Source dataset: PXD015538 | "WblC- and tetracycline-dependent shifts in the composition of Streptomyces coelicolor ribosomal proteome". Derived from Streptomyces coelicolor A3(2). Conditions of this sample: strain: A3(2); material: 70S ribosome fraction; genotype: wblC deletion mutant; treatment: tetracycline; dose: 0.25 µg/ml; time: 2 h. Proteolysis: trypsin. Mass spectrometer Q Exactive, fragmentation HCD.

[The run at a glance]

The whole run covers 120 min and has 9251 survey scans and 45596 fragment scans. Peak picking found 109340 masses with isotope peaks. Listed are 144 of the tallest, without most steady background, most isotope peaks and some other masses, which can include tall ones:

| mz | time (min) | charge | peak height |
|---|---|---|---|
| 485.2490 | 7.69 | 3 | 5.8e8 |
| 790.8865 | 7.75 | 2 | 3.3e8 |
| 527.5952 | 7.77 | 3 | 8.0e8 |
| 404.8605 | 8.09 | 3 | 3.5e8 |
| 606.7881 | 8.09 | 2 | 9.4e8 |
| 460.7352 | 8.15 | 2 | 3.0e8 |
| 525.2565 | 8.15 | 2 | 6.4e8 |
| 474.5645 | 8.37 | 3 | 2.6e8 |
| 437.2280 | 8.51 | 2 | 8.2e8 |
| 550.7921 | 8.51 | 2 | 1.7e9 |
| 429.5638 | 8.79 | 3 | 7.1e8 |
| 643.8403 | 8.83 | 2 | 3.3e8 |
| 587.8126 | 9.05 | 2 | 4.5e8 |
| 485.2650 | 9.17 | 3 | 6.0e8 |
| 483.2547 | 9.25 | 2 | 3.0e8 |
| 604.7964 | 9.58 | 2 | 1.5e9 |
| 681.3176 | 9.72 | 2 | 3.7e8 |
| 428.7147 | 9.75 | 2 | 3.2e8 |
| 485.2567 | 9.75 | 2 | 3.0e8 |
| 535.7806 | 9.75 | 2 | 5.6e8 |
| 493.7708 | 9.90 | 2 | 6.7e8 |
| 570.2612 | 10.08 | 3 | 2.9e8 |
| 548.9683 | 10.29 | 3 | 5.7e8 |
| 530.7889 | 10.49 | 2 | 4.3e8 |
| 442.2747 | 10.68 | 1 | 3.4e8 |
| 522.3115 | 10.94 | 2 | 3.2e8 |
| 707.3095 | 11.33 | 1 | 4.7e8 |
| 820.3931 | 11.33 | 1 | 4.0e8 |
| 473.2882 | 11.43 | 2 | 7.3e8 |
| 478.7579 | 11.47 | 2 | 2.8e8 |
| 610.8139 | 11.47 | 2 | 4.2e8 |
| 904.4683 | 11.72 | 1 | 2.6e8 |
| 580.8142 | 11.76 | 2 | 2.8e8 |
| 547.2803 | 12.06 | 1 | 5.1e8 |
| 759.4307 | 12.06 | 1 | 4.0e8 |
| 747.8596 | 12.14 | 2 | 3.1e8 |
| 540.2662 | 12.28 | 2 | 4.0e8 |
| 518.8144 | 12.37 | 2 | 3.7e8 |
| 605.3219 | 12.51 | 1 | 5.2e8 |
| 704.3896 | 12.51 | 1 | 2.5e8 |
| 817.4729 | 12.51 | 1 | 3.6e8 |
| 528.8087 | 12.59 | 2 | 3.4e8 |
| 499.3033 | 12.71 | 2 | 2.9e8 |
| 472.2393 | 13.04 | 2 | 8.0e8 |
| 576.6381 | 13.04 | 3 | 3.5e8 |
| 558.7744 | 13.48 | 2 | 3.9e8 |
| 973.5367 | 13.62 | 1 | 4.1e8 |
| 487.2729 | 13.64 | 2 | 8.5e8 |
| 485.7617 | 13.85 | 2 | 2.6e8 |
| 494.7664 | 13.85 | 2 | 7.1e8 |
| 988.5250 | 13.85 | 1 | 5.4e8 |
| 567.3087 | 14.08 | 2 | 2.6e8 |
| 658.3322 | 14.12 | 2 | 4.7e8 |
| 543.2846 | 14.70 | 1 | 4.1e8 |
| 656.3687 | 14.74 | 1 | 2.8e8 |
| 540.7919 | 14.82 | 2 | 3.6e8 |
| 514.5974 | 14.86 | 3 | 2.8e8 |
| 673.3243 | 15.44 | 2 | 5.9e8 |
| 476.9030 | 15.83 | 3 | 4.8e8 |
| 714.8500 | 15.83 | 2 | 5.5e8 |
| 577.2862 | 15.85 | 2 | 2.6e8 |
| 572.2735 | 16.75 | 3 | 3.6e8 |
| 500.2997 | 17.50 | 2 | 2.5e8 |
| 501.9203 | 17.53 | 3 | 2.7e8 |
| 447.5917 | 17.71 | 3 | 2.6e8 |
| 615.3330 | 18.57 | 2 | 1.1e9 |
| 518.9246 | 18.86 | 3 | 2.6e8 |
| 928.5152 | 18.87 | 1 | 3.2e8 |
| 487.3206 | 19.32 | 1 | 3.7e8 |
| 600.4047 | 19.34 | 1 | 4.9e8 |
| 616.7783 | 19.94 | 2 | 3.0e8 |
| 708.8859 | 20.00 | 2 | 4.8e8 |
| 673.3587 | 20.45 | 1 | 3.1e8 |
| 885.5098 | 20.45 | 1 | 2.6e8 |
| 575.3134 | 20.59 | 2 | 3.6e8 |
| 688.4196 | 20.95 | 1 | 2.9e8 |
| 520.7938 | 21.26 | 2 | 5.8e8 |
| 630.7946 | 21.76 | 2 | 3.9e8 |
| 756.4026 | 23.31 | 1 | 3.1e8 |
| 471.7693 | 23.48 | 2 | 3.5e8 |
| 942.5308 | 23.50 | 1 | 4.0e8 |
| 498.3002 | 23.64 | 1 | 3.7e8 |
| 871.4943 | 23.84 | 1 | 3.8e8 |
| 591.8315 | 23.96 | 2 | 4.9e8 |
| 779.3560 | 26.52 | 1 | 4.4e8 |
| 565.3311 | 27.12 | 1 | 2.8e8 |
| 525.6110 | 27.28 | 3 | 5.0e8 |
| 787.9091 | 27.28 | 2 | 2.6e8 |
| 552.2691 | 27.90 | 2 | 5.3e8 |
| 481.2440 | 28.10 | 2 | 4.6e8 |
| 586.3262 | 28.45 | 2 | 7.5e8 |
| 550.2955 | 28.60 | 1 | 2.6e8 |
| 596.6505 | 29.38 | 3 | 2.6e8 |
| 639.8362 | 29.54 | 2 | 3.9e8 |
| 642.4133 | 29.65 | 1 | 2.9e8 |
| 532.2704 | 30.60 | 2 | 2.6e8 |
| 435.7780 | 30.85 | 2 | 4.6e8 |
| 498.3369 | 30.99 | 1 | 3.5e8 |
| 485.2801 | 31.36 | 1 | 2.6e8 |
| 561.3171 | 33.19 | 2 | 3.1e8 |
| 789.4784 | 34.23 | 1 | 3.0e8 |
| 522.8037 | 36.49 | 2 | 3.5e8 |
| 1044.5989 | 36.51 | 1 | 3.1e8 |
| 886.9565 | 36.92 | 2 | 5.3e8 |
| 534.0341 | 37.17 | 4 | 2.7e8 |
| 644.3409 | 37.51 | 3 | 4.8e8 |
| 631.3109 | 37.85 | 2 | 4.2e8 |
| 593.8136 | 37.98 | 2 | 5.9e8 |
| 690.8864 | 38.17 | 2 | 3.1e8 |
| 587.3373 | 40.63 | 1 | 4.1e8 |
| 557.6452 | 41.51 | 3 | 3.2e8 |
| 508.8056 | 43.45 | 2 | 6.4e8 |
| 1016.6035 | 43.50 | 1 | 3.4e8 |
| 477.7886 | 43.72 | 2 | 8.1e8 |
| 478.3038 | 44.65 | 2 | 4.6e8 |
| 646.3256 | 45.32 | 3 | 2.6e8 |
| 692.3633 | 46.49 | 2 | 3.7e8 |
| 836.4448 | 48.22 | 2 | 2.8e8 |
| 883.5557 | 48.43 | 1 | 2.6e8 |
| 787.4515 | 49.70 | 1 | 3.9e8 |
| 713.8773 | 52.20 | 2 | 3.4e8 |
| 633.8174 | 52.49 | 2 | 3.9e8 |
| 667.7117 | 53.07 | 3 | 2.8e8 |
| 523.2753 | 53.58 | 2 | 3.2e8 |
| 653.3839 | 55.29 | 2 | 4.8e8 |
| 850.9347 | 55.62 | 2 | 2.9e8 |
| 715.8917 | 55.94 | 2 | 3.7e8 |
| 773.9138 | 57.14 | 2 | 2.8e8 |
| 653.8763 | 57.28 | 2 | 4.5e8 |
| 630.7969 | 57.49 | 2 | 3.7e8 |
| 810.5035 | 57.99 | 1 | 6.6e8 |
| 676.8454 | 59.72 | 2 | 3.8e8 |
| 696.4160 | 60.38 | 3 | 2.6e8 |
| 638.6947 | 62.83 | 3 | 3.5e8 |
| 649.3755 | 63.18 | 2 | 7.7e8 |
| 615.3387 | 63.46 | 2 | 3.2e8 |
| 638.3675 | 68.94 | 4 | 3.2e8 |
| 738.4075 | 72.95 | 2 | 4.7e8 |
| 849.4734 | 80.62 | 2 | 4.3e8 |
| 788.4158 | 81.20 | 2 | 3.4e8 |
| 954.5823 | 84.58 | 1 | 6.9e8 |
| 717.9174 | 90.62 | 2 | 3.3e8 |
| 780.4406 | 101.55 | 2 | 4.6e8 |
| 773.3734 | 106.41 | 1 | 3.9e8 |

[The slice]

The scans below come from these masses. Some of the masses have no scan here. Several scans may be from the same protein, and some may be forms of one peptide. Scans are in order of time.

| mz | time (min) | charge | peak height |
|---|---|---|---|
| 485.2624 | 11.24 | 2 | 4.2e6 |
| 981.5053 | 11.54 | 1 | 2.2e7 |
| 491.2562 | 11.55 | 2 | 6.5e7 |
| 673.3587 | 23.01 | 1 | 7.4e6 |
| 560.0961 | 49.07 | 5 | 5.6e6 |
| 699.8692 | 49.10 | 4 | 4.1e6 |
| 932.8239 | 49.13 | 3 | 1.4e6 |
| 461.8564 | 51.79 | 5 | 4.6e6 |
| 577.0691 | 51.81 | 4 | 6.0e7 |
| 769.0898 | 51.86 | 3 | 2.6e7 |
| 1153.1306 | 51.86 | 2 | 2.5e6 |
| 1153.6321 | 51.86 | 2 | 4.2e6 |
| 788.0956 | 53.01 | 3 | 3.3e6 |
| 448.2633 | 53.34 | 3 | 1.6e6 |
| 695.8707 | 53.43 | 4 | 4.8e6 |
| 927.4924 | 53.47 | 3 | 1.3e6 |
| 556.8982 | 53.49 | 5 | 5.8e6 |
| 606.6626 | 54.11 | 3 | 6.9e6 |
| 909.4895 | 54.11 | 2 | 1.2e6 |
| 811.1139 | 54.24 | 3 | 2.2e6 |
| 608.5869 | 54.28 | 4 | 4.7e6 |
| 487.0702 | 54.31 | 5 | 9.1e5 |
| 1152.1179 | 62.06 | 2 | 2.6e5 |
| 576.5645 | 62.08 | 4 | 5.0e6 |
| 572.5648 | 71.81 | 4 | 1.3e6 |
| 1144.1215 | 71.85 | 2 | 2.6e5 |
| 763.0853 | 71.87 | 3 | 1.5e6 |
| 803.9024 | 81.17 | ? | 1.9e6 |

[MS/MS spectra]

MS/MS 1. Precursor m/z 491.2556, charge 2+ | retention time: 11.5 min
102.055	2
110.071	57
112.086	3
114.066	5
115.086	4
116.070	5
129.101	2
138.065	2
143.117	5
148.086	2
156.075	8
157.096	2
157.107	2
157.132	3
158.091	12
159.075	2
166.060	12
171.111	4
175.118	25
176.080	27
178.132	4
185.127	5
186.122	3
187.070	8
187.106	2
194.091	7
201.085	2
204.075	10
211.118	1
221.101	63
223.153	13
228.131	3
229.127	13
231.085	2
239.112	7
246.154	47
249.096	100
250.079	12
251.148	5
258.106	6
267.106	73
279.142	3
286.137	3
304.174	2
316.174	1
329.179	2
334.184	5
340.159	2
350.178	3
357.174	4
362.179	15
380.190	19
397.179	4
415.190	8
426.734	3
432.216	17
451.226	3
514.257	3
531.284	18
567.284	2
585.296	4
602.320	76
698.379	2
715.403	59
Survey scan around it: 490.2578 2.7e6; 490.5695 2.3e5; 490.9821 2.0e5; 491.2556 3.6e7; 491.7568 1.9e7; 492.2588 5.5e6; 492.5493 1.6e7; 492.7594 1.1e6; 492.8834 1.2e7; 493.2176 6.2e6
What it could be:
- EHIAVGEAR, very high, 99%
Protein: Small ribosomal subunit protein uS2 (rpsB, O31212)
Labelled peaks:
102.055	2	a1+
110.071	57	imm(H)
112.086	3	imm(R-NH3)
114.066	5	?
115.086	4	?
116.070	5	?
129.101	2	internal VG-CO
138.065	2	?
143.117	5	internal AV-CO
148.086	2	?
156.075	8	?
157.096	2	internal VG
157.107	2	y1-H2O+
157.132	3	internal IA-CO
158.091	12	y1-NH3+
159.075	2	internal GE-CO
166.060	12	?
171.111	4	internal AV
175.118	25	y1+
176.080	27	?
178.132	4	?
185.127	5	internal IA
186.122	3	?
187.070	8	internal GE
187.106	2	?
194.091	7	?
201.085	2	internal EA
204.075	10	?
211.118	1	?
221.101	63	?
223.153	13	internal HI-CO
228.131	3	internal AVG
229.127	13	y2-NH3+
231.085	2	?
239.112	7	a2+
246.154	47	y2+
249.096	100	b2-H2O+
250.079	12	?
251.148	5	internal HI
258.106	6	internal GEA
267.106	73	b2+
279.142	3	?
286.137	3	internal VGE
304.174	2	?
316.174	1	?
329.179	2	?
334.184	5	?
340.159	2	?
350.178	3	?
357.174	4	internal AVGE
362.179	15	b3-H2O+
380.190	19	b3+
397.179	4	?
415.190	8	y4-NH3+
426.734	3	y8++
432.216	17	y4+
451.226	3	b4+
514.257	3	y5-NH3+
531.284	18	y5+
567.284	2	?
585.296	4	y6-NH3+
602.320	76	y6+
698.379	2	y7-NH3+
715.403	59	y7+

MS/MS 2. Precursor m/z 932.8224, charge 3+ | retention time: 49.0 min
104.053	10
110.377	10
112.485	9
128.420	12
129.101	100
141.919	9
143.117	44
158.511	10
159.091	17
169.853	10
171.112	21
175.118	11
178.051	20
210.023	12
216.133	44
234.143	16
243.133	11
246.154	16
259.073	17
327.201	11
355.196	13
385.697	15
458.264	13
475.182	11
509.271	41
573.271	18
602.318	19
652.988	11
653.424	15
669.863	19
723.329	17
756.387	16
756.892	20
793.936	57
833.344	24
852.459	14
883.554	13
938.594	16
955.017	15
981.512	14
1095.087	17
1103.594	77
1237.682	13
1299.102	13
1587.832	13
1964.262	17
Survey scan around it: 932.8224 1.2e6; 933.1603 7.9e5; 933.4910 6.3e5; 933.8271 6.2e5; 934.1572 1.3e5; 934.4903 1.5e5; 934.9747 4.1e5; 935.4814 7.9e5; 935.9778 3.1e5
Compared with scan 1, this peptide measures about 1814.95 Da heavier. Recurring here: that scan's y1+, y2+ and y6+.
What it could be:
- EM[Oxidation]SKVPSAVWIVDTKKEHIAVGEAR, high, 90%
Protein: Small ribosomal subunit protein uS2 (rpsB, O31212)
Labelled peaks:
104.053	10	imm(M)
110.377	10	?
112.485	9	?
128.420	12	?
129.101	100	?
141.919	9	?
143.117	44	?
158.511	10	?
159.091	17	imm(W)
169.853	10	?
171.112	21	?
175.118	11	y1+
178.051	20	?
210.023	12	?
216.133	44	?
234.143	16	?
243.133	11	?
246.154	16	y2+
259.073	17	b2-H2O+
327.201	11	?
355.196	13	internal VPSA
385.697	15	?
458.264	13	?
475.182	11	b4-NH3+
509.271	41	?
573.271	18	b5-H2O+
602.318	19	y6+
652.988	11	?
653.424	15	?
669.863	19	y12++
723.329	17	?
756.387	16	?
756.892	20	?
793.936	57	?
833.344	24	?
852.459	14	y8+
883.554	13	?
938.594	16	?
955.017	15	?
981.512	14	y9+
1095.087	17	y20-NH3++
1103.594	77	y20++
1237.682	13	y11+
1299.102	13	?
1587.832	13	?
1964.262	17	?

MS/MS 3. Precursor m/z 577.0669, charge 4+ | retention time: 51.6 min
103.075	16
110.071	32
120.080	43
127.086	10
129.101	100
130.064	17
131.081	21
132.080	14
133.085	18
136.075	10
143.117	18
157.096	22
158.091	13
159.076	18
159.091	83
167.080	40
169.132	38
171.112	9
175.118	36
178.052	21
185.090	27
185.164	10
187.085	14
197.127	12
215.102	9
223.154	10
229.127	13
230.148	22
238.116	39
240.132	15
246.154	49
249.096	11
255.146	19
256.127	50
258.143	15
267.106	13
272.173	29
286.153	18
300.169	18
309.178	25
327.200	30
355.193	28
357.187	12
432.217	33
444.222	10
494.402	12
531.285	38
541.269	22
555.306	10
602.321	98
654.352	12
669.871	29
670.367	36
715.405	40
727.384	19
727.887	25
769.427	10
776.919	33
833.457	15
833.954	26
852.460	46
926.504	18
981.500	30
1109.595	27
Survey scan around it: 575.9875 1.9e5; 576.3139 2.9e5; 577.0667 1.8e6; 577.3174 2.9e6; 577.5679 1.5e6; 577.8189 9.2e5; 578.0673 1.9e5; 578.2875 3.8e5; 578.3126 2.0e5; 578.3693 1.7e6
Relative to scan 1, this peptide measures about 1323.74 Da heavier. The peaks in common include scan 1's y1+, y2+, y4+, y5+, y6+ and y7+.
What it could be:
- VPSAVWIVDTKKEHIAVGEAR, very high, 99%
Protein: Small ribosomal subunit protein uS2 (rpsB, O31212)
Labelled peaks:
103.075	16	?
110.071	32	imm(H)
120.080	43	?
127.086	10	?
129.101	100	internal VG-CO
130.064	17	?
131.081	21	internal SA-CO
132.080	14	?
133.085	18	?
136.075	10	?
143.117	18	internal AV-CO
157.096	22	internal VG
158.091	13	y1-NH3+
159.076	18	internal SA
159.091	83	imm(W)
167.080	40	internal PS-H2O
169.132	38	a2+
171.112	9	internal AV
175.118	36	y1+
178.052	21	?
185.090	27	internal PS
185.164	10	?
187.085	14	?
197.127	12	b2+
215.102	9	internal VD
223.154	10	?
229.127	13	y2-NH3+
230.148	22	internal TK
238.116	39	internal PSA-H2O
240.132	15	internal KE-H2O
246.154	49	y2+
249.096	11	internal EH-H2O
255.146	19	?
256.127	50	internal PSA
258.143	15	internal KE
267.106	13	internal EH
272.173	29	internal WI-CO
286.153	18	internal VW
300.169	18	internal WI
309.178	25	?
327.200	30	a4+
355.193	28	b4+
357.187	12	y3-H2O+
432.217	33	y4+
444.222	10	internal SAVW
494.402	12	?
531.285	38	y5+
541.269	22	internal PSAVW
555.306	10	y10++
602.321	98	y6+
654.352	12	internal PSAVWI
669.871	29	y12++
670.367	36	y12++ 13C
715.405	40	y7+
727.384	19	y13++
727.887	25	y13++ 13C
769.427	10	?
776.919	33	y14++
833.457	15	y15++
833.954	26	y15++ 13C
852.460	46	y8+
926.504	18	y16++
981.500	30	y9+
1109.595	27	y10+

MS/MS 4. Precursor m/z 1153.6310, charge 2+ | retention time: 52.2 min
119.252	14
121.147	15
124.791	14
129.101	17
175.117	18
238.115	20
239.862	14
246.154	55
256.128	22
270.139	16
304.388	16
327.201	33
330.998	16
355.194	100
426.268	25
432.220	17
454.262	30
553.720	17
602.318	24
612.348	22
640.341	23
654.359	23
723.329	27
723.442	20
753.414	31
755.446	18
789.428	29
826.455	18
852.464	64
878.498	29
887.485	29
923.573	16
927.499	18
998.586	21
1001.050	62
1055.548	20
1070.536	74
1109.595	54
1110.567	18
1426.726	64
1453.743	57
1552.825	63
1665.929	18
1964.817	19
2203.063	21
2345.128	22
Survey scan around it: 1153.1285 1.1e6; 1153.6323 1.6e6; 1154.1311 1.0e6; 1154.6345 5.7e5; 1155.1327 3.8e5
What it could be:
- VPSAVWIVDTKKEHIAVGEAR as its M+1 isotope, very high, 99%
Protein: Small ribosomal subunit protein uS2 (rpsB, O31212)
Labelled peaks:
119.252	14	?
121.147	15	?
124.791	14	?
129.101	17	?
175.117	18	y1+
238.115	20	internal PSA-H2O
239.862	14	?
246.154	55	y2+
256.128	22	internal PSA
270.139	16	?
304.388	16	?
327.201	33	a4+
330.998	16	?
355.194	100	b4+
426.268	25	a5+
432.220	17	y4+
454.262	30	b5+
553.720	17	?
602.318	24	y6+
612.348	22	a6+
640.341	23	b6+
654.359	23	b12-NH3++
723.329	27	?
723.442	20	?
753.414	31	b7+
755.446	18	?
789.428	29	?
826.455	18	?
852.464	64	y8+
878.498	29	?
887.485	29	?
923.573	16	?
927.499	18	?
998.586	21	?
1001.050	62	?
1055.548	20	?
1070.536	74	?
1109.595	54	y10+
1110.567	18	?
1426.726	64	?
1453.743	57	y13+
1552.825	63	y14+
1665.929	18	y15+
1964.817	19	?
2203.063	21	?
2345.128	22	?

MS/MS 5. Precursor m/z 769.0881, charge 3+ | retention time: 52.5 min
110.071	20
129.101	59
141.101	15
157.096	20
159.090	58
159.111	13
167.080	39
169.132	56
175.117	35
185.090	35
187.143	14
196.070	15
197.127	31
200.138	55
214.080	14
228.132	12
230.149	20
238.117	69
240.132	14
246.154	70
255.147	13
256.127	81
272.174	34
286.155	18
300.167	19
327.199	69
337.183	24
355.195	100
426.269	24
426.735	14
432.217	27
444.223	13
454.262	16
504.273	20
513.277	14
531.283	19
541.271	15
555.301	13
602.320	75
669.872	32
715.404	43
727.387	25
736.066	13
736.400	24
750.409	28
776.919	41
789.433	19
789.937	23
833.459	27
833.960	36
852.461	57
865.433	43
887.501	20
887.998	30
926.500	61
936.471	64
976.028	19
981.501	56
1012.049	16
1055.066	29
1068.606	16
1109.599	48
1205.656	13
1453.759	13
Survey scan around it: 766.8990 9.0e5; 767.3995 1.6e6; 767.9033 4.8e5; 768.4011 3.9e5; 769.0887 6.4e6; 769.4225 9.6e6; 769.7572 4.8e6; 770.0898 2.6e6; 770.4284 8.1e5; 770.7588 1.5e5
The same neutral mass as scan 3, at another charge. Recurring here: that scan's y9+, y10+, y10++, y12++, y13++, y14++, y15++ and y16++.
What it could be:
- VPSAVWIVDTKKEHIAVGEAR, very high, 99%
Protein: Small ribosomal subunit protein uS2 (rpsB, O31212)
Labelled peaks:
110.071	20	imm(H)
129.101	59	internal VG-CO
141.101	15	?
157.096	20	internal VG
159.090	58	imm(W)
159.111	13	?
167.080	39	internal PS-H2O
169.132	56	a2+
175.117	35	y1+
185.090	35	internal PS
187.143	14	?
196.070	15	?
197.127	31	b2+
200.138	55	?
214.080	14	?
228.132	12	internal AVG
230.149	20	internal TK
238.117	69	internal PSA-H2O
240.132	14	?
246.154	70	y2+
255.147	13	?
256.127	81	internal PSA
272.174	34	internal WI-CO
286.155	18	?
300.167	19	internal WI
327.199	69	a4+
337.183	24	b4-H2O+
355.195	100	b4+
426.269	24	a5+
426.735	14	y8++
432.217	27	y4+
444.223	13	internal SAVW
454.262	16	b5+
504.273	20	?
513.277	14	y5-H2O+
531.283	19	y5+
541.271	15	internal PSAVW
555.301	13	y10++
602.320	75	y6+
669.872	32	y12++
715.404	43	y7+
727.387	25	y13++
736.066	13	y20+++
736.400	24	y20+++ 13C
750.409	28	?
776.919	41	y14++
789.433	19	?
789.937	23	?
833.459	27	y15++
833.960	36	y15++ 13C
852.461	57	y8+
865.433	43	?
887.501	20	?
887.998	30	?
926.500	61	y16++
936.471	64	?
976.028	19	y17++
981.501	56	y9+
1012.049	16	?
1055.066	29	y19++
1068.606	16	?
1109.599	48	y10+
1205.656	13	?
1453.759	13	y13+

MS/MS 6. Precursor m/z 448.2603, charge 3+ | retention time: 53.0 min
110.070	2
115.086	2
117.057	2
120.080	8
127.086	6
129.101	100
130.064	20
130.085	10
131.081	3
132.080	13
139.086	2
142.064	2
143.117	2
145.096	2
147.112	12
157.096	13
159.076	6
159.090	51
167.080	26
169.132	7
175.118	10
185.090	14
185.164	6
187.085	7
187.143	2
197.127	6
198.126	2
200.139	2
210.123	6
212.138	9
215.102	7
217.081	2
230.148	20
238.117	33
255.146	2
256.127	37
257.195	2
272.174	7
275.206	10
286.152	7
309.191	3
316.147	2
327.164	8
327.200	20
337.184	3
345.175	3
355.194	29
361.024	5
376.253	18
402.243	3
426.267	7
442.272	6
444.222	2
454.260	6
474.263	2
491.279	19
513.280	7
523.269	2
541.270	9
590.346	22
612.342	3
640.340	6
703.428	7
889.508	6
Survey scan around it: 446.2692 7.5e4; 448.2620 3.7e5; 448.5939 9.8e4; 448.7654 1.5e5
Compared with scan 3, this peptide measures about 962.48 Da lighter. The peaks in common include scan 3's b2+ and b4+. Shifted by that mass: that scan's y10+ to 147.112 (y1+ here).
What it could be:
- VPSAVWIVDTKK, very high, 99%
Protein: Small ribosomal subunit protein uS2 (rpsB, O31212)
Labelled peaks:
110.070	2	?
115.086	2	?
117.057	2	?
120.080	8	?
127.086	6	?
129.101	100	y1-H2O+
130.064	20	?
130.085	10	y1-NH3+
131.081	3	?
132.080	13	?
139.086	2	?
142.064	2	?
143.117	2	?
145.096	2	?
147.112	12	y1+
157.096	13	?
159.076	6	?
159.090	51	imm(W)
167.080	26	?
169.132	7	a2+
175.118	10	?
185.090	14	?
185.164	6	?
187.085	7	?
187.143	2	?
197.127	6	b2+
198.126	2	?
200.139	2	?
210.123	6	?
212.138	9	?
215.102	7	?
217.081	2	?
230.148	20	?
238.117	33	internal PSA-H2O
255.146	2	?
256.127	37	internal PSA
257.195	2	y2-H2O+
272.174	7	?
275.206	10	y2+
286.152	7	?
309.191	3	?
316.147	2	internal VDT
327.164	8	internal DTK-H2O
327.200	20	a4+
337.184	3	b4-H2O+
345.175	3	internal DTK
355.194	29	b4+
361.024	5	?
376.253	18	y3+
402.243	3	?
426.267	7	a5+
442.272	6	?
444.222	2	internal SAVW
454.260	6	b5+
474.263	2	?
491.279	19	y4+
513.280	7	?
523.269	2	?
541.270	9	internal PSAVW
590.346	22	y5+
612.342	3	a6+
640.340	6	b6+
703.428	7	y6+
889.508	6	y7+

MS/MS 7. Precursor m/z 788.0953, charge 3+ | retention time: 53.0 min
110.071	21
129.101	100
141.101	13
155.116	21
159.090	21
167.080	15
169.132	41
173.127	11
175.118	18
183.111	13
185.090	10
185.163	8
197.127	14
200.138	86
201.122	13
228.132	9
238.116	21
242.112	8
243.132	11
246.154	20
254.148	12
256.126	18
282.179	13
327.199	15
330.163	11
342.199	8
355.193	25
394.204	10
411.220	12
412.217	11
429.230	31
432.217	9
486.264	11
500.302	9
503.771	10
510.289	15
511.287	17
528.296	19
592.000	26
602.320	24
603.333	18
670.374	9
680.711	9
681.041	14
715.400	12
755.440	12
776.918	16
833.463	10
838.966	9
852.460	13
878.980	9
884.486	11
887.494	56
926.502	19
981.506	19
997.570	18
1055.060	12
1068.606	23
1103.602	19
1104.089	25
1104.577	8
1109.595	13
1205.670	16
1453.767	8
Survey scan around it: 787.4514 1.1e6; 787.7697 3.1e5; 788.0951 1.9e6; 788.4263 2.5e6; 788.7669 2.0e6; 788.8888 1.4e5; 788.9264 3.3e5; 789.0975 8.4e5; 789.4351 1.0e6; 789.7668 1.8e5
Compared with scan 5, this peptide measures about 57.02 Da heavier. Recurring here: scan 5's y8+, y9+, y10+, y13+, y14++, y15++, y16++ and y19++. Moved by the same mass: scan 5's b2+ to 254.148, b4+ to 412.217, b5+ to 511.287.
What it could be:
- [Carbamidomethyl]-VPSAVWIVDTKKEHIAVGEAR, moderate, 80%
Protein: Small ribosomal subunit protein uS2 (rpsB, O31212), if the peptide is right
Labelled peaks:
110.071	21	imm(H)
129.101	100	a1+
141.101	13	?
155.116	21	?
159.090	21	imm(W)
167.080	15	?
169.132	41	?
173.127	11	?
175.118	18	y1+
183.111	13	?
185.090	10	?
185.163	8	?
197.127	14	?
200.138	86	?
201.122	13	?
228.132	9	internal AVG
238.116	21	internal PSA-H2O
242.112	8	?
243.132	11	?
246.154	20	y2+
254.148	12	b2+
256.126	18	internal PSA
282.179	13	?
327.199	15	?
330.163	11	?
342.199	8	?
355.193	25	internal PSAV
394.204	10	b4-H2O+
411.220	12	?
412.217	11	b4+
429.230	31	internal IVDT
432.217	9	y4+
486.264	11	?
500.302	9	?
503.771	10	?
510.289	15	?
511.287	17	b5+
528.296	19	?
592.000	26	?
602.320	24	y6+
603.333	18	?
670.374	9	?
680.711	9	?
681.041	14	?
715.400	12	y7+
755.440	12	?
776.918	16	y14++
833.463	10	y15++
838.966	9	?
852.460	13	y8+
878.980	9	?
884.486	11	?
887.494	56	?
926.502	19	y16++
981.506	19	y9+
997.570	18	?
1055.060	12	y19++
1068.606	23	?
1103.602	19	y20++
1104.089	25	?
1104.577	8	?
1109.595	13	y10+
1205.670	16	?
1453.767	8	y13+

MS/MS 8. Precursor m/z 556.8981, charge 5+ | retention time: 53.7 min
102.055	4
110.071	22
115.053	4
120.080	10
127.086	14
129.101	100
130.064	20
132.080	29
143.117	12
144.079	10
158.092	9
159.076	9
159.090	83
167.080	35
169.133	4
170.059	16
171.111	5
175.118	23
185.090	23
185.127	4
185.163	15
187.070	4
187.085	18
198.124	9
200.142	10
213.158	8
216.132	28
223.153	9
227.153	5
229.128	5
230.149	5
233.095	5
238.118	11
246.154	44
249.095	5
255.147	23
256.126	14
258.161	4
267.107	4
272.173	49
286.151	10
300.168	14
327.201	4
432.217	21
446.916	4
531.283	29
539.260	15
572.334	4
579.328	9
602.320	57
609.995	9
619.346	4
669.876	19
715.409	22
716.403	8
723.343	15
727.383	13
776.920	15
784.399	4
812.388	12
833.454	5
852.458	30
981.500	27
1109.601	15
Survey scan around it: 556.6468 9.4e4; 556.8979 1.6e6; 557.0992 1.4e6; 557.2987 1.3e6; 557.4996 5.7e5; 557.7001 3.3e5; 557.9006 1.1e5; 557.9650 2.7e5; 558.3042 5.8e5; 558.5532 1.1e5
Compared with scan 2, the neutral mass is about 15.99 Da lighter. Shared peaks include scan 2's y1+, y2+, y6+, y8+, y9+ and y12++.
What it could be:
- EMSKVPSAVWIVDTKKEHIAVGEAR, very high, 99%
Protein: Small ribosomal subunit protein uS2 (rpsB, O31212)
Labelled peaks:
102.055	4	a1+
110.071	22	imm(H)
115.053	4	?
120.080	10	?
127.086	14	?
129.101	100	?
130.064	20	?
132.080	29	?
143.117	12	internal AV-CO
144.079	10	?
158.092	9	y1-NH3+
159.076	9	internal SA
159.090	83	imm(W)
167.080	35	internal PS-H2O
169.133	4	?
170.059	16	?
171.111	5	internal AV
175.118	23	y1+
185.090	23	internal PS
185.127	4	internal IA
185.163	15	internal IV-CO
187.070	4	internal GE
187.085	18	?
198.124	9	?
200.142	10	?
213.158	8	internal IV
216.132	28	internal SK
223.153	9	?
227.153	5	?
229.128	5	y2-NH3+
230.149	5	internal TK
233.095	5	a2+
238.118	11	internal PSA-H2O
246.154	44	y2+
249.095	5	internal EH-H2O
255.147	23	?
256.126	14	internal PSA
258.161	4	?
267.107	4	internal EH
272.173	49	internal WI-CO
286.151	10	internal VW
300.168	14	internal WI
327.201	4	?
432.217	21	y4+
446.916	4	y12+++
531.283	29	y5+
539.260	15	?
572.334	4	?
579.328	9	?
602.320	57	y6+
609.995	9	?
619.346	4	y11++
669.876	19	y12++
715.409	22	y7+
716.403	8	?
723.343	15	?
727.383	13	y13++
776.920	15	y14++
784.399	4	?
812.388	12	b8-H2O+
833.454	5	y15++
852.458	30	y8+
981.500	27	y9+
1109.601	15	y10+

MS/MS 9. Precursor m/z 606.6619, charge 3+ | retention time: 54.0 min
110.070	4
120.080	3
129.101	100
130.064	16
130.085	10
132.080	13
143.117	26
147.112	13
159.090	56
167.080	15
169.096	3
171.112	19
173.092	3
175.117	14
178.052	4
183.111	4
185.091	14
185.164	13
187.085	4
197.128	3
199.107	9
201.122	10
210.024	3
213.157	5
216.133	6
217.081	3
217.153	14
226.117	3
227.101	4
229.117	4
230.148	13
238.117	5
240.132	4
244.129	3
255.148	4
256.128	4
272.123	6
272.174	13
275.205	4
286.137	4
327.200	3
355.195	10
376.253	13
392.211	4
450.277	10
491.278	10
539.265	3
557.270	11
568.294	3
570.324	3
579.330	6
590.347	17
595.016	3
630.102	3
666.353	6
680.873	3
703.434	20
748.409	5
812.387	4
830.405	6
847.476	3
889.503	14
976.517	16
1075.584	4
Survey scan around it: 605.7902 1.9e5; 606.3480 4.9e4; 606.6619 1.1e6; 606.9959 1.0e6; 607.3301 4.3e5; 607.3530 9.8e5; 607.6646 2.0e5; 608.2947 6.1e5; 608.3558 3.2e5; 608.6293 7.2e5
Compared with scan 6, this peptide measures about 475.20 Da heavier. Recurring here: scan 6's y1+, y2+, y3+, y4+, y5+, y6+ and y7+. Moved by the same mass: that scan's b4+ to 830.405 (b8+ here).
What it could be:
- EMSKVPSAVWIVDTKK, very high, 99%
Protein: Small ribosomal subunit protein uS2 (rpsB, O31212)
Labelled peaks:
110.070	4	?
120.080	3	?
129.101	100	y1-H2O+
130.064	16	?
130.085	10	y1-NH3+
132.080	13	?
143.117	26	?
147.112	13	y1+
159.090	56	imm(W)
167.080	15	?
169.096	3	?
171.112	19	?
173.092	3	?
175.117	14	?
178.052	4	?
183.111	4	?
185.091	14	?
185.164	13	?
187.085	4	?
197.128	3	?
199.107	9	?
201.122	10	?
210.024	3	?
213.157	5	?
216.133	6	?
217.081	3	?
217.153	14	?
226.117	3	?
227.101	4	?
229.117	4	?
230.148	13	?
238.117	5	internal PSA-H2O
240.132	4	?
244.129	3	?
255.148	4	?
256.128	4	internal PSA
272.123	6	?
272.174	13	?
275.205	4	y2+
286.137	4	?
327.200	3	?
355.195	10	internal VPSA
376.253	13	y3+
392.211	4	?
450.277	10	?
491.278	10	y4+
539.265	3	?
557.270	11	b5-H2O+
568.294	3	?
570.324	3	?
579.330	6	?
590.347	17	y5+
595.016	3	?
630.102	3	?
666.353	6	?
680.873	3	?
703.434	20	y6+
748.409	5	?
812.387	4	b8-H2O+
830.405	6	b8+
847.476	3	?
889.503	14	y7+
976.517	16	?
1075.584	4	?

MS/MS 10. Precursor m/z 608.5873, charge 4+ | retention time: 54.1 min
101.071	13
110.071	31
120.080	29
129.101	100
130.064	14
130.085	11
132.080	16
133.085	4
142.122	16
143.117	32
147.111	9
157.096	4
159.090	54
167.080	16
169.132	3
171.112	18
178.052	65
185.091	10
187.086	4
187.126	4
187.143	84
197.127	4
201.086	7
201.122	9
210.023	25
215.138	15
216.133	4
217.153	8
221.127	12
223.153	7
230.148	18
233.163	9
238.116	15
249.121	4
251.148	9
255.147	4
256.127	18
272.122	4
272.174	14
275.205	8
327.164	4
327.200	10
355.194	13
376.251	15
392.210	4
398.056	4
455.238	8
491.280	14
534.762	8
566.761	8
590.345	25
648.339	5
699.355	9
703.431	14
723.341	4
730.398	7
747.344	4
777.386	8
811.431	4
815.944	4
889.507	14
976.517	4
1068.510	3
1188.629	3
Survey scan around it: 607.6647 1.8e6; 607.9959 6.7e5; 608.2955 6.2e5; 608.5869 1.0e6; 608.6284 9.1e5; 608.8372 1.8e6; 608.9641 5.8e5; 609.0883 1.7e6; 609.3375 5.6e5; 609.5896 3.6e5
Compared with scan 9, this peptide measures about 613.36 Da heavier. The peaks in common include scan 9's y1+, y2+, y3+, y4+, y5+, y6+ and y7+.
What it could be:
- TLGGIREM[Oxidation]SKVPSAVWIVDTKK, high, 90%
Protein: Small ribosomal subunit protein uS2 (rpsB, O31212)
Labelled peaks:
101.071	13	?
110.071	31	?
120.080	29	?
129.101	100	y1-H2O+
130.064	14	?
130.085	11	y1-NH3+
132.080	16	?
133.085	4	?
142.122	16	?
143.117	32	?
147.111	9	y1+
157.096	4	?
159.090	54	imm(W)
167.080	16	?
169.132	3	?
171.112	18	?
178.052	65	?
185.091	10	?
187.086	4	?
187.126	4	?
187.143	84	a2+
197.127	4	b2-H2O+
201.086	7	?
201.122	9	?
210.023	25	?
215.138	15	b2+
216.133	4	?
217.153	8	?
221.127	12	?
223.153	7	?
230.148	18	?
233.163	9	?
238.116	15	internal PSA-H2O
249.121	4	?
251.148	9	?
255.147	4	?
256.127	18	internal PSA
272.122	4	?
272.174	14	?
275.205	8	y2+
327.164	4	?
327.200	10	?
355.194	13	internal VPSA
376.251	15	y3+
392.210	4	?
398.056	4	?
455.238	8	?
491.280	14	y4+
534.762	8	?
566.761	8	?
590.345	25	y5+
648.339	5	?
699.355	9	?
703.431	14	y6+
723.341	4	?
730.398	7	?
747.344	4	?
777.386	8	?
811.431	4	?
815.944	4	?
889.507	14	y7+
976.517	4	?
1068.510	3	?
1188.629	3	b11+

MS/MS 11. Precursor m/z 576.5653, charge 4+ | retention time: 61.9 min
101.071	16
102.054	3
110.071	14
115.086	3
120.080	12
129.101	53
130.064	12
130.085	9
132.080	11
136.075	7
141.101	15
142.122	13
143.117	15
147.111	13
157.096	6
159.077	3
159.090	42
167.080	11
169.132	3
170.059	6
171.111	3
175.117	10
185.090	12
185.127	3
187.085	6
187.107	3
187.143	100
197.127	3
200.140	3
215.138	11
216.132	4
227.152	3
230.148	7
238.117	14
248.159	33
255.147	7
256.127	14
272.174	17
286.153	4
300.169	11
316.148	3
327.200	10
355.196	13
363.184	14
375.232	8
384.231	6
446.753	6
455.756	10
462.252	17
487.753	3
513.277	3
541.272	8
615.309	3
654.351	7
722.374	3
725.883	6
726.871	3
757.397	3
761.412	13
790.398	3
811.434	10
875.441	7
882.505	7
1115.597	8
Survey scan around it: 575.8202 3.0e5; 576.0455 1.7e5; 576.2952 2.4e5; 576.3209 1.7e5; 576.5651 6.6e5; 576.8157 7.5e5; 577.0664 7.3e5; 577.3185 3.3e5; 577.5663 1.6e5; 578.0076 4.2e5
Relative to scan 10, the neutral mass is about 128.09 Da lighter. The peaks in common include scan 10's b2+ and y1+. Moved by the same mass: scan 10's y3+ to 248.159 (y2+ here), y4+ to 363.184 (y3+ here), y5+ to 462.252 (y4+ here), y7+ to 761.412 (y6+ here).
What it could be:
- TLGGIREM[Oxidation]SKVPSAVWIVDTK, high, 90%
Protein: Small ribosomal subunit protein uS2 (rpsB, O31212)
Labelled peaks:
101.071	16	?
102.054	3	imm(E)
110.071	14	?
115.086	3	?
120.080	12	?
129.101	53	y1-H2O+
130.064	12	?
130.085	9	y1-NH3+
132.080	11	?
136.075	7	?
141.101	15	?
142.122	13	?
143.117	15	?
147.111	13	y1+
157.096	6	?
159.077	3	?
159.090	42	imm(W)
167.080	11	?
169.132	3	?
170.059	6	?
171.111	3	?
175.117	10	?
185.090	12	?
185.127	3	?
187.085	6	?
187.107	3	?
187.143	100	a2+
197.127	3	b2-H2O+
200.140	3	?
215.138	11	b2+
216.132	4	?
227.152	3	?
230.148	7	y2-H2O+
238.117	14	internal PSA-H2O
248.159	33	y2+
255.147	7	?
256.127	14	internal PSA
272.174	17	?
286.153	4	?
300.169	11	?
316.148	3	internal VDT
327.200	10	?
355.196	13	b7-H2O++
363.184	14	y3+
375.232	8	?
384.231	6	internal GGIR
446.753	6	?
455.756	10	?
462.252	17	y4+
487.753	3	?
513.277	3	?
541.272	8	internal PSAVW
615.309	3	?
654.351	7	internal PSAVWI
722.374	3	b14++
725.883	6	?
726.871	3	?
757.397	3	?
761.412	13	y6+
790.398	3	?
811.434	10	?
875.441	7	?
882.505	7	?
1115.597	8	y10+

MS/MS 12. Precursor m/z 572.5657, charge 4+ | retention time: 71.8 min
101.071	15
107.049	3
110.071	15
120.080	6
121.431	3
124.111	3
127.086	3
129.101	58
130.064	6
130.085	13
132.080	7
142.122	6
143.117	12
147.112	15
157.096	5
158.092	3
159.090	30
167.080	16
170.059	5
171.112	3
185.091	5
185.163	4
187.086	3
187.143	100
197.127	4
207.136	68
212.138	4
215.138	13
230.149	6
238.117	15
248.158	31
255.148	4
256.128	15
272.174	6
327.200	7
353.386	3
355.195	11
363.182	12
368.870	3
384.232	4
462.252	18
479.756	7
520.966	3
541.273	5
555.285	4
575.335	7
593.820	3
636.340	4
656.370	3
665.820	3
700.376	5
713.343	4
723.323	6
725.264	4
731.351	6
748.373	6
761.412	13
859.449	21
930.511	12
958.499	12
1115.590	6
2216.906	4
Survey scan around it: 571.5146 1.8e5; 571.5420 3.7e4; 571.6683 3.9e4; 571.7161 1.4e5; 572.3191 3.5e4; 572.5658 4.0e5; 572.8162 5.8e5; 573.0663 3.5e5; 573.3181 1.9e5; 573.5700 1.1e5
Against scan 11, the neutral mass is about 16.00 Da lighter. Shared peaks include that scan's b2+, y1+, y2+, y3+, y4+, y6+ and y10+.
What it could be:
- TLGGIREMSKVPSAVWIVDTK, high, 90%
Protein: Small ribosomal subunit protein uS2 (rpsB, O31212)
Labelled peaks:
101.071	15	?
107.049	3	?
110.071	15	?
120.080	6	?
121.431	3	?
124.111	3	?
127.086	3	?
129.101	58	y1-H2O+
130.064	6	?
130.085	13	y1-NH3+
132.080	7	?
142.122	6	?
143.117	12	?
147.112	15	y1+
157.096	5	?
158.092	3	?
159.090	30	imm(W)
167.080	16	?
170.059	5	?
171.112	3	?
185.091	5	?
185.163	4	?
187.086	3	?
187.143	100	a2+
197.127	4	b2-H2O+
207.136	68	?
212.138	4	?
215.138	13	b2+
230.149	6	y2-H2O+
238.117	15	internal PSA-H2O
248.158	31	y2+
255.148	4	?
256.128	15	internal PSA
272.174	6	?
327.200	7	?
353.386	3	?
355.195	11	internal VPSA
363.182	12	y3+
368.870	3	?
384.232	4	internal GGIR
462.252	18	y4+
479.756	7	?
520.966	3	?
541.273	5	internal PSAVW
555.285	4	?
575.335	7	y5+
593.820	3	?
636.340	4	?
656.370	3	?
665.820	3	?
700.376	5	?
713.343	4	?
723.323	6	?
725.264	4	?
731.351	6	?
748.373	6	?
761.412	13	y6+
859.449	21	?
930.511	12	?
958.499	12	?
1115.590	6	y10+
2216.906	4	?

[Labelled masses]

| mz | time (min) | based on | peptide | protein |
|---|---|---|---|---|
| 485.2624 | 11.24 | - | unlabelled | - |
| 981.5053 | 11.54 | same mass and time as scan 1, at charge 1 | EHIAVGEAR | rpsB |
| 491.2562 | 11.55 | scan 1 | EHIAVGEAR | rpsB |
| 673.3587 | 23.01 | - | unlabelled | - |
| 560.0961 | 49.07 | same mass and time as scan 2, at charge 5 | EM[Oxidation]SKVPSAVWIVDTKKEHIAVGEAR | rpsB |
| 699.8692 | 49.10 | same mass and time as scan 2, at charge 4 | EM[Oxidation]SKVPSAVWIVDTKKEHIAVGEAR | rpsB |
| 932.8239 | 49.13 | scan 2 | EM[Oxidation]SKVPSAVWIVDTKKEHIAVGEAR | rpsB |
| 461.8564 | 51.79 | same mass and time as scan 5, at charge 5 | VPSAVWIVDTKKEHIAVGEAR | rpsB |
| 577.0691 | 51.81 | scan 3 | VPSAVWIVDTKKEHIAVGEAR | rpsB |
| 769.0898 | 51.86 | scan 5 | VPSAVWIVDTKKEHIAVGEAR | rpsB |
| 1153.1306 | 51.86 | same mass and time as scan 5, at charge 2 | VPSAVWIVDTKKEHIAVGEAR | rpsB |
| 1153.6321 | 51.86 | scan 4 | VPSAVWIVDTKKEHIAVGEAR as its M+1 isotope | rpsB |
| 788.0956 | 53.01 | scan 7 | [Carbamidomethyl]-VPSAVWIVDTKKEHIAVGEAR (uncertain) | rpsB, if the peptide is right |
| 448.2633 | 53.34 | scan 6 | VPSAVWIVDTKK | rpsB |
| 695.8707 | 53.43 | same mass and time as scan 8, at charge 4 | EMSKVPSAVWIVDTKKEHIAVGEAR | rpsB |
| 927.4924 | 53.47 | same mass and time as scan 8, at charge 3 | EMSKVPSAVWIVDTKKEHIAVGEAR | rpsB |
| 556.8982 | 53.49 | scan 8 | EMSKVPSAVWIVDTKKEHIAVGEAR | rpsB |
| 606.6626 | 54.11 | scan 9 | EMSKVPSAVWIVDTKK | rpsB |
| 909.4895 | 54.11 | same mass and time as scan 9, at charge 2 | EMSKVPSAVWIVDTKK | rpsB |
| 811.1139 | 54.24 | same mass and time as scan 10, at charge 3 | TLGGIREM[Oxidation]SKVPSAVWIVDTKK | rpsB |
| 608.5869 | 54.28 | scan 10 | TLGGIREM[Oxidation]SKVPSAVWIVDTKK | rpsB |
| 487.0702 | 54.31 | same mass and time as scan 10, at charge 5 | TLGGIREM[Oxidation]SKVPSAVWIVDTKK | rpsB |
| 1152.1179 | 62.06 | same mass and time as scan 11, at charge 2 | TLGGIREM[Oxidation]SKVPSAVWIVDTK | rpsB |
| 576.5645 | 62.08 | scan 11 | TLGGIREM[Oxidation]SKVPSAVWIVDTK | rpsB |
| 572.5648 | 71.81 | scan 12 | TLGGIREMSKVPSAVWIVDTK | rpsB |
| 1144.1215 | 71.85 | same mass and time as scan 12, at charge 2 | TLGGIREMSKVPSAVWIVDTK | rpsB |
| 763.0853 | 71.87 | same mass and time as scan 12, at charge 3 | TLGGIREMSKVPSAVWIVDTK | rpsB |
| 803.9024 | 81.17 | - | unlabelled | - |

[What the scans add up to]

- Scans 1, 2, 3, 4, 5, 6, 8, 9, 10, 11 and 12: 7 peptides of Small ribosomal subunit protein uS2 (rpsB, O31212). These scans cover residues 148-178 of its 310 residues. Scan 7 may belong here too.